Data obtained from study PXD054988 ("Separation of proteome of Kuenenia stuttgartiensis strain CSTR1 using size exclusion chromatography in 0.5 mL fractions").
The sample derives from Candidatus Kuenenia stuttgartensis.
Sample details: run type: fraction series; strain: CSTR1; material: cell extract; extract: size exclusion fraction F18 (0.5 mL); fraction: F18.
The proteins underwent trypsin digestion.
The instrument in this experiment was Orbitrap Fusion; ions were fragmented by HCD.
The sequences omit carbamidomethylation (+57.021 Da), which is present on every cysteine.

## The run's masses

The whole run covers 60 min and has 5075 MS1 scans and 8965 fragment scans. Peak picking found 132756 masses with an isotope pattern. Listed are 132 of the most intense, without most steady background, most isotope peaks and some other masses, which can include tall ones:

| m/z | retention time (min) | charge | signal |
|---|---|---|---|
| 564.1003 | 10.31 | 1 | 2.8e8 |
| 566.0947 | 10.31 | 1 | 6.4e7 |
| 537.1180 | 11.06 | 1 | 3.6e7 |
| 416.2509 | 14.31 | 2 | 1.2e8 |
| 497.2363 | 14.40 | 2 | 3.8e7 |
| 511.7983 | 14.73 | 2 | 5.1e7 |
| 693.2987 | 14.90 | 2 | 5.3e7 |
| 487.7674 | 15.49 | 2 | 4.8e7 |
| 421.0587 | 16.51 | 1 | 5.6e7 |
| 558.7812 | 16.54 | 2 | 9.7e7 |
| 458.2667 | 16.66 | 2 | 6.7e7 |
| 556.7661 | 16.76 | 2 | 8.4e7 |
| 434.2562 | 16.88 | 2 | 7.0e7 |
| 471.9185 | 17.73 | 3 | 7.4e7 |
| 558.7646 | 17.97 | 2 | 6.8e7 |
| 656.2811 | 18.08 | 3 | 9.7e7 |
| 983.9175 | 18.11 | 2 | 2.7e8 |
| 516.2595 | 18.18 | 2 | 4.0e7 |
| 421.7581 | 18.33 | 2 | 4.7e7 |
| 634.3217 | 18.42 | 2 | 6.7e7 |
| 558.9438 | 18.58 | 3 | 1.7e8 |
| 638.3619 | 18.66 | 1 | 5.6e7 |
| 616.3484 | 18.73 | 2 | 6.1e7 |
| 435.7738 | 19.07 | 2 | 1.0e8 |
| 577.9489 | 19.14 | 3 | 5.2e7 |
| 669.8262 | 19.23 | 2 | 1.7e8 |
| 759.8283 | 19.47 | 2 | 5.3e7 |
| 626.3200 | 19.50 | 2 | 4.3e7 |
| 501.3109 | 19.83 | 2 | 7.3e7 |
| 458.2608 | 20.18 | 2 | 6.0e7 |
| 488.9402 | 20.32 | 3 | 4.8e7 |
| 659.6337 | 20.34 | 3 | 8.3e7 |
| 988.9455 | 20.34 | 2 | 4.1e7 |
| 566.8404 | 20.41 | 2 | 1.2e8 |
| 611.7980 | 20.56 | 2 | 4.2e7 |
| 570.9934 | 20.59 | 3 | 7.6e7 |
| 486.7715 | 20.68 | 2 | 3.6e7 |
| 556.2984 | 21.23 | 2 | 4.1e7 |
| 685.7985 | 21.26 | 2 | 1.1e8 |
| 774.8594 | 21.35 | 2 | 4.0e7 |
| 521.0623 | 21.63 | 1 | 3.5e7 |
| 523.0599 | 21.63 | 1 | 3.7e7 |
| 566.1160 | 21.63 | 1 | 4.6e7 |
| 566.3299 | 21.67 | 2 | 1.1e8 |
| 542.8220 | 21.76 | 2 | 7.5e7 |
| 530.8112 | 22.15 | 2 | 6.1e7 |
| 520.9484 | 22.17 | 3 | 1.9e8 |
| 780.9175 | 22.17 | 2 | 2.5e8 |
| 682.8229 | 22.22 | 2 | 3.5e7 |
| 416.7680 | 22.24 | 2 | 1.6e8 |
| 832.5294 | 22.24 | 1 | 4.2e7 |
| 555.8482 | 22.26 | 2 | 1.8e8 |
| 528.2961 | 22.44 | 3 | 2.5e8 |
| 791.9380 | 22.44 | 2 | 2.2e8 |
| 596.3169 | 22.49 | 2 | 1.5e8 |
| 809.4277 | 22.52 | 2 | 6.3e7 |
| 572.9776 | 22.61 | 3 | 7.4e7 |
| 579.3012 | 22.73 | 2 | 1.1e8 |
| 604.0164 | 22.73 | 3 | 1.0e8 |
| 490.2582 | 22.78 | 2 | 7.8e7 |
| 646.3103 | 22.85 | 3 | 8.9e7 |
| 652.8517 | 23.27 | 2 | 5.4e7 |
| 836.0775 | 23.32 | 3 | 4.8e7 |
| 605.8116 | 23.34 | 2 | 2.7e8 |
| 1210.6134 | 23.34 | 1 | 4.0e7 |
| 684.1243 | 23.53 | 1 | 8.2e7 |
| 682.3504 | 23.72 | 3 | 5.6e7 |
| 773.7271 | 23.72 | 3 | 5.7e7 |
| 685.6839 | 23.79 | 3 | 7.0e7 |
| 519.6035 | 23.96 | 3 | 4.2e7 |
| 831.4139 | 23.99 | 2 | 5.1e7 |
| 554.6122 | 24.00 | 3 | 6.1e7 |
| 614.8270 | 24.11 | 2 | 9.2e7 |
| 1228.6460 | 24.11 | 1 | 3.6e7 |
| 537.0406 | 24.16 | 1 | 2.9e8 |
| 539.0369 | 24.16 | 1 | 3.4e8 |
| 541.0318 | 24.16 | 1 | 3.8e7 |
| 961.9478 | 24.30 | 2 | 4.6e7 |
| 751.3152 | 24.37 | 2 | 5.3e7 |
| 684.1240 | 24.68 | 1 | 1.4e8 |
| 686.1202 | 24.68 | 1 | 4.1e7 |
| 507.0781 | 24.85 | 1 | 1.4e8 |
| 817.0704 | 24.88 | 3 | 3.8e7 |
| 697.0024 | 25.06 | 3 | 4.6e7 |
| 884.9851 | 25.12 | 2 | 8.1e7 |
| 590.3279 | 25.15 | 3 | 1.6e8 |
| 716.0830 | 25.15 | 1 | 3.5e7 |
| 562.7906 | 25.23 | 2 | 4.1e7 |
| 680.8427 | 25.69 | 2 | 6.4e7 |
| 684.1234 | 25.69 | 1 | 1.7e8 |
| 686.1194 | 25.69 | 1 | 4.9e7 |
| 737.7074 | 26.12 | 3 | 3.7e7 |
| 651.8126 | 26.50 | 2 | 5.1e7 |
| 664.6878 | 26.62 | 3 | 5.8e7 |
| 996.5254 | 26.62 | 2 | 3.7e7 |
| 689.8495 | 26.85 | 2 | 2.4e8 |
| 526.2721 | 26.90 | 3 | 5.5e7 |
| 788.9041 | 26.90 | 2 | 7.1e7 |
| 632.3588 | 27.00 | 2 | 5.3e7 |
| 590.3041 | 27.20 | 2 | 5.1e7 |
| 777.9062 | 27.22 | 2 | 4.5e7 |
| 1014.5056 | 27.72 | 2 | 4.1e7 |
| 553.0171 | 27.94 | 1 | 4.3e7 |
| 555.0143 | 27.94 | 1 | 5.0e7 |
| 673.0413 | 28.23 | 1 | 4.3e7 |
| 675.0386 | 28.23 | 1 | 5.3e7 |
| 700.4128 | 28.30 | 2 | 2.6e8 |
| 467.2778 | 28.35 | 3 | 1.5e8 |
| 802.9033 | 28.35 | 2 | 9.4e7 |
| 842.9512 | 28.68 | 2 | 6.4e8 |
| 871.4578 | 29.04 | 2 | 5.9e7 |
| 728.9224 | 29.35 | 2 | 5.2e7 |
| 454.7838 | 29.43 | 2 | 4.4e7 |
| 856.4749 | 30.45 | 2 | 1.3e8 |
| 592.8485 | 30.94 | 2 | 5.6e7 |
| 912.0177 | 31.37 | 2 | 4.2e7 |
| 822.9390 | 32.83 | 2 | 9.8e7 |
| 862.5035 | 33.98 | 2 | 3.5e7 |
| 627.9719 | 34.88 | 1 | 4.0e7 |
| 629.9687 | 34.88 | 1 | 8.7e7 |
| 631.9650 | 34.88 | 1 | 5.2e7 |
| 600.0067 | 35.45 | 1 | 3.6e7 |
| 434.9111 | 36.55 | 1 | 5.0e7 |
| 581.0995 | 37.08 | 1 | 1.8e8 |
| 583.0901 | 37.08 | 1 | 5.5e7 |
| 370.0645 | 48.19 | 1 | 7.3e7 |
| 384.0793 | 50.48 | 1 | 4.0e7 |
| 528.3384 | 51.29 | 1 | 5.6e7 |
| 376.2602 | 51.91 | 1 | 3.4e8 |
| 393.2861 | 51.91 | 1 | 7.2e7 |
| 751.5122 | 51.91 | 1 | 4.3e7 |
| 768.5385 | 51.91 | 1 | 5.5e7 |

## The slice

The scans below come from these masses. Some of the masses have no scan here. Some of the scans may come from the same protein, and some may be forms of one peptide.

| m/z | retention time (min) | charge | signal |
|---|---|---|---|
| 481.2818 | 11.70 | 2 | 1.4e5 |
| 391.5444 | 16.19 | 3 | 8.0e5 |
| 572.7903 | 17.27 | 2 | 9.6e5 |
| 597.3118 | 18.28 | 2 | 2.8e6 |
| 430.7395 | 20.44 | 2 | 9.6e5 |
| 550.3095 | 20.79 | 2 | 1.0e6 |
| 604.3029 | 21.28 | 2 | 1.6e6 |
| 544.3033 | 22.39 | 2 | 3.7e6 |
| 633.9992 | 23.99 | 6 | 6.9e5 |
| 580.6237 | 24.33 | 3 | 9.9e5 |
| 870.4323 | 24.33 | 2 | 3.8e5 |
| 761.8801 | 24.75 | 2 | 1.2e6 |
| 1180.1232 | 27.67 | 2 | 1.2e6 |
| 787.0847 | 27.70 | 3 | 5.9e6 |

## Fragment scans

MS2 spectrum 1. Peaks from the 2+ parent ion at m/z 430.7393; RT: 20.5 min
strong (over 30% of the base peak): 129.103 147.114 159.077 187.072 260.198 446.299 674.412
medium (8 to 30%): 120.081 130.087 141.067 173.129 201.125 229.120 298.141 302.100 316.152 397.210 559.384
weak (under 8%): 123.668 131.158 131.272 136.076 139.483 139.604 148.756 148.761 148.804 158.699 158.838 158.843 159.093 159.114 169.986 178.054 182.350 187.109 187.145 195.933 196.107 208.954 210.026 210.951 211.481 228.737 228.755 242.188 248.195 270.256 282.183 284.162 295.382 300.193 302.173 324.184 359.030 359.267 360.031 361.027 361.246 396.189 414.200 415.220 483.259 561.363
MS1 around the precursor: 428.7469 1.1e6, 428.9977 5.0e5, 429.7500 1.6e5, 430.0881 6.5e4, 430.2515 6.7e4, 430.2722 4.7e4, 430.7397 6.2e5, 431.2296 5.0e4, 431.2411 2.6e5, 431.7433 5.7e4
Fragment assignments: y1 +K 147.11 | y2 +L 260.20 | y3 +V 359.27 | y4 +S 446.30 | y5 +I 559.38 | y6 +D 674.41 | b2 +DA 187.07 | b3 +D 302.10 | y1-18 129.10 | y1-17 130.09 | y2-18 242.19 | a2 159.08 | int. SV-28 159.11 | int. IS-28 173.13 | int. SV 187.11 | int. IS 201.13 | int. DI 229.12 | int. ISV-18 282.18 | int. DIS-18 298.14 | int. ISV 300.19 | int. DIS 316.15 | int. DISV 415.22
Top hit: DADISVLK (confidence 99%)
Source protein: Ketol-acid reductoisomerase (NADP(+)) (ilvC, Q1PW68, Kuenenia stuttgartiensis)

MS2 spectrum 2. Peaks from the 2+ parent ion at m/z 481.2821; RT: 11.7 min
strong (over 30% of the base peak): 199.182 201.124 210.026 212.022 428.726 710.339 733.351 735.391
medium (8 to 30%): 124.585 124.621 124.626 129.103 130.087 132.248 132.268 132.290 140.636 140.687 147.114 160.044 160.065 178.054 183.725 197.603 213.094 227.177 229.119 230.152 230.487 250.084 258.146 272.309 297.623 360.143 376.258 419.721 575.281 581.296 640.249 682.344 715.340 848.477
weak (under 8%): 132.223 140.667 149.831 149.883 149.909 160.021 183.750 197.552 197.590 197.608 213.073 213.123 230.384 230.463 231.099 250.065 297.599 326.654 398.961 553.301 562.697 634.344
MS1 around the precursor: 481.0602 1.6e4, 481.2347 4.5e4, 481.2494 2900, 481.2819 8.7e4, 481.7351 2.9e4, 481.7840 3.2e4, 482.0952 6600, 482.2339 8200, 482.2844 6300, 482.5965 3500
Fragment assignments: y1 +K 147.11 | y3 +TK 376.26 | y5 +EE 634.34 | y6 +T 735.39 | y7 +I 848.48 | b2 +II 227.18 | y1-18 129.10 | y1-17 130.09 | a2 199.18 | int. TEE 360.14
Top hit: IITEETKK (confidence 99%)
Source protein: Ketol-acid reductoisomerase (NADP(+)) (ilvC, Q1PW68, Kuenenia stuttgartiensis)

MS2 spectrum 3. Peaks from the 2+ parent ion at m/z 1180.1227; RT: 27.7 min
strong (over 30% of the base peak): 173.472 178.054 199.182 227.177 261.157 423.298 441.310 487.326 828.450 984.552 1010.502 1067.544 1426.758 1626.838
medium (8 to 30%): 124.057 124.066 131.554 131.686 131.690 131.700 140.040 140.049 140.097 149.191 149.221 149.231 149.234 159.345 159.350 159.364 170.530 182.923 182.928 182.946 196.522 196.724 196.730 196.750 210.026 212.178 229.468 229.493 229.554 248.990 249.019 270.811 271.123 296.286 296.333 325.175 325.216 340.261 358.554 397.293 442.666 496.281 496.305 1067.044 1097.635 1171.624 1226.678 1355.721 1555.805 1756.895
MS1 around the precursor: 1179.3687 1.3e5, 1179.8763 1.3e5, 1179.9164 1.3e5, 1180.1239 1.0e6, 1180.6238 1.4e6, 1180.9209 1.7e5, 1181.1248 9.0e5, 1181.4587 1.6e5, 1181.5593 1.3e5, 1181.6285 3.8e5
Fragment assignments: y2 +NK 261.16 | y4 +II 487.33 | y7 +PED 828.45 | y8 +R 984.55 | y9 +I 1097.64 | y10 +E 1226.68 | y11 +E 1355.72 | y12 +A 1426.76 | y13 +E 1555.81 | y14 +A 1626.84 | y17^2 +TYE 1010.50 | y18^2 +I 1067.04 | b2 +II 227.18 | b3 +I 340.26 | b4 +T 441.31 | b4-18 423.30 | a2 199.18 | p-17^2 1171.62 | y18^2 13C 1067.54
Top hit: IIITYEAEAEEIRPEDIINK (confidence 99%)
Source protein: MoxR-like ATPase in aerotolerance operon (KsCSTR_19160, Q1Q2G9, Kuenenia stuttgartiensis)

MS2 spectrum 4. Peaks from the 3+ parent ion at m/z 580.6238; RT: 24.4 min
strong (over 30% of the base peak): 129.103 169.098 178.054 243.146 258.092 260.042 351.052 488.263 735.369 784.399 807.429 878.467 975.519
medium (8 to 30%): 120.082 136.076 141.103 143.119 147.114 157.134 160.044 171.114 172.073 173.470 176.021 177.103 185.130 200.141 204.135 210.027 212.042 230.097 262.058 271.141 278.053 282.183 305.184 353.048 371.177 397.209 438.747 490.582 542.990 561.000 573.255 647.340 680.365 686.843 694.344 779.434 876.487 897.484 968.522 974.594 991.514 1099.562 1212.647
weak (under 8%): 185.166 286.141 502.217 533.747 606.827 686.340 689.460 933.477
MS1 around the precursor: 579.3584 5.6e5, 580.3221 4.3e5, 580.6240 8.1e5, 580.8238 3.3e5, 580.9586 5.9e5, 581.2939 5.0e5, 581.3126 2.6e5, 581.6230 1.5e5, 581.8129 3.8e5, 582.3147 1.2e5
Fragment assignments: y1 +K 147.11 | y2 +G 204.14 | y3 +T 305.18 | y6 +QDV 647.34 | y7 +H 784.40 | y8 +I 897.48 | y9 +A 968.52 | y10 +M 1099.56 | y11 +L 1212.65 | y11^2 606.83 | y12^2 +C 686.84 | y13^2 +P 735.37 | b3 +GGG 172.07 | b4 +V 271.14 | y1-18 129.10 | a4 243.15
Top hit: GGGVPCLMAIHQDVTGK (confidence 99%)
Source protein: Ketol-acid reductoisomerase (NADP(+)) (ilvC, Q1PW68, Kuenenia stuttgartiensis)

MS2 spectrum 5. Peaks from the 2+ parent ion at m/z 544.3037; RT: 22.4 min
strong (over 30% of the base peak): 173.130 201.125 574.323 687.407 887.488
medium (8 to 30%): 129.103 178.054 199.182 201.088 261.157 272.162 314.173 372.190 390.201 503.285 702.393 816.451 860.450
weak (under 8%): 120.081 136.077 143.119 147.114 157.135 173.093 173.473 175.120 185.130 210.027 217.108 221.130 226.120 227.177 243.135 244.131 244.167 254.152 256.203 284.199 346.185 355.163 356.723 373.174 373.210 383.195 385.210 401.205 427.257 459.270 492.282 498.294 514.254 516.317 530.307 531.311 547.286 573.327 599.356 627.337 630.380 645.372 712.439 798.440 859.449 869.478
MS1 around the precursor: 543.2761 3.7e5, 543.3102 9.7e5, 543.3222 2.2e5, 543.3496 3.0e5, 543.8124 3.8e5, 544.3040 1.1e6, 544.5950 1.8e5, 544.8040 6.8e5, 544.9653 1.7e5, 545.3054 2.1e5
Fragment assignments: y1 +K 147.11 | y2 +N 261.16 | y3 +E 390.20 | y4 +L 503.29 | y5 +A 574.32 | y6 +I 687.41 | y7 +E 816.45 | y8 +A 887.49 | b2 +SL 201.13 | b3 +A 272.16 | b4 +E 401.21 | y1-18 129.10 | y2-17 244.13 | y3-18 372.19 | y3-17 373.17 | y7-18 798.44 | y8-18 869.48 | y9-17^2 492.28 | b3-18 254.15 | b4-18 383.20 | a2 173.13 | a3 244.17 | a4 373.21 | int. LA-28 157.14 | int. AE-28 173.09 | int. LA 185.13 | int. AE 201.09 | int. EI 243.14 | int. LAE 314.17 | int. AEIA 385.21 | int. LAEI 427.26
Top hit: SLAEIALENK (confidence 95%)
Source protein: Spermatogenesis-associated protein 20-like TRX domain-containing protein (kustc0978, Q1PWW7, Kuenenia stuttgartiensis)

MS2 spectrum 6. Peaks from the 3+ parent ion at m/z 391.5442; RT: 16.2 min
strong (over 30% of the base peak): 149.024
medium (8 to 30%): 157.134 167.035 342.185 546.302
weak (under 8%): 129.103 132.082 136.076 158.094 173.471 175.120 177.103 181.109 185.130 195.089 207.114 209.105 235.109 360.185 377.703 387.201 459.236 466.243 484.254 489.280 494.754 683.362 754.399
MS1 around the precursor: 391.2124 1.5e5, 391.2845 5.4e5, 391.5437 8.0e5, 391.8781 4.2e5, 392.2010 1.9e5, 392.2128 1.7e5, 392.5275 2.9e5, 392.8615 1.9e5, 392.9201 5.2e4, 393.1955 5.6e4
Fragment assignments: y1 +R 175.12 | y5 489.28 | y6 +G 546.30 | y7 +H 683.36 | y7^2 342.19 | y8 +A 754.40 | y8^2 377.70 | y9^2 +Y 459.24 | y10^2 +A 494.75 | b2 +AL 185.13 | y1-17 158.09 | a2 157.13 | imm(Y) 136.08
Top hit: ALAYAHGVGGTR (confidence 99%)
Source protein: Ketol-acid reductoisomerase (NADP(+)) (ilvC, Q1PW68, Kuenenia stuttgartiensis)

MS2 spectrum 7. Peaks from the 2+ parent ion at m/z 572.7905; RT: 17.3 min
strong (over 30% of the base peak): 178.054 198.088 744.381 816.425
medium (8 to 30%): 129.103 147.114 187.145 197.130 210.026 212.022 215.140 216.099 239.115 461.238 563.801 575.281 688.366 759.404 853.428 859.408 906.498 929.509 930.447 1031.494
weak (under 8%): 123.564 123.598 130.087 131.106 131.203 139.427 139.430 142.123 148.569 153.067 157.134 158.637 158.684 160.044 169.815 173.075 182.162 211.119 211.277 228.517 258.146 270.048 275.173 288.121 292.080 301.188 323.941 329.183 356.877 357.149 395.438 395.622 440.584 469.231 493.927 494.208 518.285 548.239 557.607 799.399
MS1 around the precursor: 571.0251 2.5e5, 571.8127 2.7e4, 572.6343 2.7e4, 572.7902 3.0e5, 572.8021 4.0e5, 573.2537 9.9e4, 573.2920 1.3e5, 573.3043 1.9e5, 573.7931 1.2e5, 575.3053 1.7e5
Fragment assignments: y1 +K 147.11 | y4 +LEE 518.29 | y6 +PE 744.38 | y7 +D 859.41 | y8 +A 930.45 | y9 +T 1031.49 | b2 +IT 215.14 | y1-18 129.10 | y1-17 130.09 | y2-18 258.15 | b2-18 197.13 | a2 187.15 | int. TAD 288.12 | int. PELE 469.23
Top hit: ITADPELEEK (confidence 99%)
Source protein: Spermatogenesis-associated protein 20-like TRX domain-containing protein (kustc0978, Q1PWW7, Kuenenia stuttgartiensis)

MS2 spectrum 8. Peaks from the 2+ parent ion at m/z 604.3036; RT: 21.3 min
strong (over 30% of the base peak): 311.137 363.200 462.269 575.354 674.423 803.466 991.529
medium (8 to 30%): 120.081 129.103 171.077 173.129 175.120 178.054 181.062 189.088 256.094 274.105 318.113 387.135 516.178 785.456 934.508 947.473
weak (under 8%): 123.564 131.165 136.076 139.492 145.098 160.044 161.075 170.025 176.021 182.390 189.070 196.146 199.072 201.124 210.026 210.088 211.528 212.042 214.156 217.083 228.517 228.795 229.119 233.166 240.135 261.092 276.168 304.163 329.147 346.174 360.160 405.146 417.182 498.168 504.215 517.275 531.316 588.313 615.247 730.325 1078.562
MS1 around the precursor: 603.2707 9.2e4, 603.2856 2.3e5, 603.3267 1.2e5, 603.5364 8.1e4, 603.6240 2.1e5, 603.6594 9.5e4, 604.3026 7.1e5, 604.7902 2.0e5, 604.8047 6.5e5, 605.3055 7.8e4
Fragment assignments: y1 +R 175.12 | y2 +T 276.17 | y3 +S 363.20 | y4 +V 462.27 | y5 +I 575.35 | y6 +V 674.42 | y7 +E 803.47 | y8 +M 934.51 | y9 +G 991.53 | y10 +S 1078.56 | b2 +ES 217.08 | b3 +G 274.11 | b4 +M 405.15 | y3-17 346.17 | y7-18 785.46 | b2-18 199.07 | b3-18 256.09 | b4-18 387.14 | b5-18 516.18 | b6-18 615.25 | a2 189.09 | int. GM-28 161.08 | int. GM 189.07 | int. EV-28 201.12 | int. EV 229.12 | int. ME 261.09 | int. GME 318.11 | int. MEV 360.16 | int. GMEV 417.18
Top hit: ESGMEVIVSTR (confidence 99%)
Source protein: Ketol-acid reductoisomerase (NADP(+)) (ilvC, Q1PW68, Kuenenia stuttgartiensis)

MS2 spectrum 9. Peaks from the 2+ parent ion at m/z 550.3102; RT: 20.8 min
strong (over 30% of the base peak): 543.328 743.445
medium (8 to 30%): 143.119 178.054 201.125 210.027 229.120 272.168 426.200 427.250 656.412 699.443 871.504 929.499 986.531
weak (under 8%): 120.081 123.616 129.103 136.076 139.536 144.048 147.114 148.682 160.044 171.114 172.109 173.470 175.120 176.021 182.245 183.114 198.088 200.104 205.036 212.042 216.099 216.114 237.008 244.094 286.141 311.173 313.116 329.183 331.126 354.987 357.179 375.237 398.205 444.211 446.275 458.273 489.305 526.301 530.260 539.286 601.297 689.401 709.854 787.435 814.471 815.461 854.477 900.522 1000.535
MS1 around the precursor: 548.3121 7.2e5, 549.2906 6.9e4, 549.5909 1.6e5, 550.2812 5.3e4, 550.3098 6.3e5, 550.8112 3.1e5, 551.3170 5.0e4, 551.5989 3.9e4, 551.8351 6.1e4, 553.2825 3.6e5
Fragment assignments: y1 +R 175.12 | y3 +SL 375.24 | y4 +A 446.28 | y5 +P 543.33 | y5^2 272.17 | y6 +L 656.41 | y7 +S 743.45 | y8 +Q 871.50 | y9 +D 986.53 | b2 +LD 229.12 | b3 +Q 357.18 | b4 +S 444.21 | y5-17 526.30 | y8-17 854.48 | y8-18^2 427.25 | b4-18 426.20 | b5-18 539.29 | a2 201.13 | a3 329.18 | int. QS-18 198.09 | int. QS 216.10 | int. DQ 244.09 | int. DQS-18 313.12 | int. DQS 331.13
Top hit: LDQSLPASLR (confidence 99%)
Source protein: Methionine synthase (KsCSTR_46610, Q1PW72, Kuenenia stuttgartiensis)

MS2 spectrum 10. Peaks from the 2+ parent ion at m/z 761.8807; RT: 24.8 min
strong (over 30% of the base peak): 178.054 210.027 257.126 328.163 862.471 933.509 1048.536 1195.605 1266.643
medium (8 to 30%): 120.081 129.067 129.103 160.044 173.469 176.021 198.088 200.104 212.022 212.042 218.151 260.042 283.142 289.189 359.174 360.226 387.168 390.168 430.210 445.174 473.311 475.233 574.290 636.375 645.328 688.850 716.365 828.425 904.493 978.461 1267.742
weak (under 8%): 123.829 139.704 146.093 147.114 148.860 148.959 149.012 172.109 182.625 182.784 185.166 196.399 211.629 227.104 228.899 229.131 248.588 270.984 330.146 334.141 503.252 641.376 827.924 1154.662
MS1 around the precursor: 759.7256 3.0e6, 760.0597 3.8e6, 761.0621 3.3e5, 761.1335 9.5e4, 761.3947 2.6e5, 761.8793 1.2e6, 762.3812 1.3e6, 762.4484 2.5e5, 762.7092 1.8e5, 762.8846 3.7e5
Fragment assignments: y1 +K 147.11 | y2 +A 218.15 | y3 +A 289.19 | y4 +A 360.23 | y5 +L 473.31 | y6 +Y 636.38 | y8 +PE 862.47 | y9 +A 933.51 | y10 +D 1048.54 | y11 +F 1195.61 | y12 +A 1266.64 | b2 +GA 129.07 | b3 +Q 257.13 | b4 +A 328.16 | b5 +F 475.23 | y1-18 129.10 | y13-18^2 688.85 | a3 229.13 | int. AQ-28 172.11 | int. AQ 200.10 | int. PE 227.10 | int. AFD 334.14 | int. PEY 390.17 | int. PEYL 503.25 | int. PEYLA 574.29 | int. PEYLAA 645.33 | imm(F) 120.08
Top hit: GAQAFDAPEYLAAAK (confidence 99%)
Source protein: Spermatogenesis-associated protein 20-like TRX domain-containing protein (kustc0978, Q1PWW7, Kuenenia stuttgartiensis)

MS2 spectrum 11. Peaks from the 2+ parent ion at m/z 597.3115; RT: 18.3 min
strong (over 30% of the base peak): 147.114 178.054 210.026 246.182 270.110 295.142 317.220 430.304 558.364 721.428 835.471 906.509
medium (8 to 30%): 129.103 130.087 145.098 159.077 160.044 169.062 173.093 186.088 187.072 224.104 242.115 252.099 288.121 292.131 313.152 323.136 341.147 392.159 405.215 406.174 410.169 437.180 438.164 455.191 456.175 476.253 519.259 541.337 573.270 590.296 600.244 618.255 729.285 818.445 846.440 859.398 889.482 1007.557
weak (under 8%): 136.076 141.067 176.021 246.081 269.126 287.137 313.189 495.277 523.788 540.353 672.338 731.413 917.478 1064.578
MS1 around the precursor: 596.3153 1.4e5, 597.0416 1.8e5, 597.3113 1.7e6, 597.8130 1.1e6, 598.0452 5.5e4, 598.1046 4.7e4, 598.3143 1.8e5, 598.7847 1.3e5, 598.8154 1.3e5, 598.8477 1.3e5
Fragment assignments: y1 +K 147.11 | y2 +V 246.18 | y3 +A 317.22 | y4 +L 430.30 | y5 +Q 558.36 | y6 +Y 721.43 | y7 +N 835.47 | y8 +A 906.51 | y9 +T 1007.56 | y10 +G 1064.58 | b2 +EG 187.07 | b3 +T 288.12 | y1-18 129.10 | y1-17 130.09 | y5-17 541.34 | y7-17 818.45 | y8-17 889.48 | y9-18^2 495.28 | y10-18^2 523.79 | b2-18 169.06 | b3-18 270.11 | b4-18 341.15 | b5-18 455.19 | b5-17 456.18 | b6-18 618.26 | b8-18 859.40 | a2 159.08 | int. TA-28 145.10 | int. TA 173.09 | int. AN 186.09 | int. TAN-18 269.13 | int. TAN 287.14 | int. YQ 292.13 | int. QLA 313.19 | int. YQL 405.22 | int. NYQ 406.17 | int. YQLA 476.25 | int. NYQL 519.26 | imm(Y) 136.08
Top hit: EGTANYQLAVK (confidence 99%)
Source protein: Ketol-acid reductoisomerase (NADP(+)) (ilvC, Q1PW68, Kuenenia stuttgartiensis)

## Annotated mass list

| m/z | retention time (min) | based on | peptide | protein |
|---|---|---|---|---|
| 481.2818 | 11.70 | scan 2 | IITEETKK | ilvC |
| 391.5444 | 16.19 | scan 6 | ALAYAHGVGGTR | ilvC |
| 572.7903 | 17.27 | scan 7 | ITADPELEEK | Spermatogenesis-associated protein 20-like TRX domain-containing protein (Q1PWW7) |
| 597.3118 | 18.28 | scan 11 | EGTANYQLAVK | ilvC |
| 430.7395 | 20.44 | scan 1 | DADISVLK | ilvC |
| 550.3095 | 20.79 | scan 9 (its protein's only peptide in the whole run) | LDQSLPASLR | Methionine synthase (Q1PW72) (rests on one peptide) |
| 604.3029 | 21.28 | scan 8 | ESGMEVIVSTR | ilvC |
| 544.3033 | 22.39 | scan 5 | SLAEIALENK | Spermatogenesis-associated protein 20-like TRX domain-containing protein (Q1PWW7) |
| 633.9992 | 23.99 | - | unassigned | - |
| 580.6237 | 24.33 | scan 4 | GGGVPCLMAIHQDVTGK | ilvC |
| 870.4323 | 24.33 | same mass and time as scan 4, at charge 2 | GGGVPCLMAIHQDVTGK | ilvC |
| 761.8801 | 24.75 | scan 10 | GAQAFDAPEYLAAAK | Spermatogenesis-associated protein 20-like TRX domain-containing protein (Q1PWW7) |
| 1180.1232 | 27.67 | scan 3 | IIITYEAEAEEIRPEDIINK | MoxR-like ATPase in aerotolerance operon (Q1Q2G9) |
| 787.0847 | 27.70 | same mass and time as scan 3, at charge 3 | IIITYEAEAEEIRPEDIINK | MoxR-like ATPase in aerotolerance operon (Q1Q2G9) |

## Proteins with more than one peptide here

- Scans 1, 2, 4, 6, 8 and 11: 6 peptides of Ketol-acid reductoisomerase (NADP(+)) (ilvC, Q1PW68, Kuenenia stuttgartiensis). These scans cover residues 9-16, 38-59, 144-160, 165-176 and 266-273 of its 334 residues.
- Scans 5, 7 and 10: 3 peptides of Spermatogenesis-associated protein 20-like TRX domain-containing protein (kustc0978, Q1PWW7, Kuenenia stuttgartiensis). These scans cover residues 443-452, 500-514 and 630-639 of its 758 residues.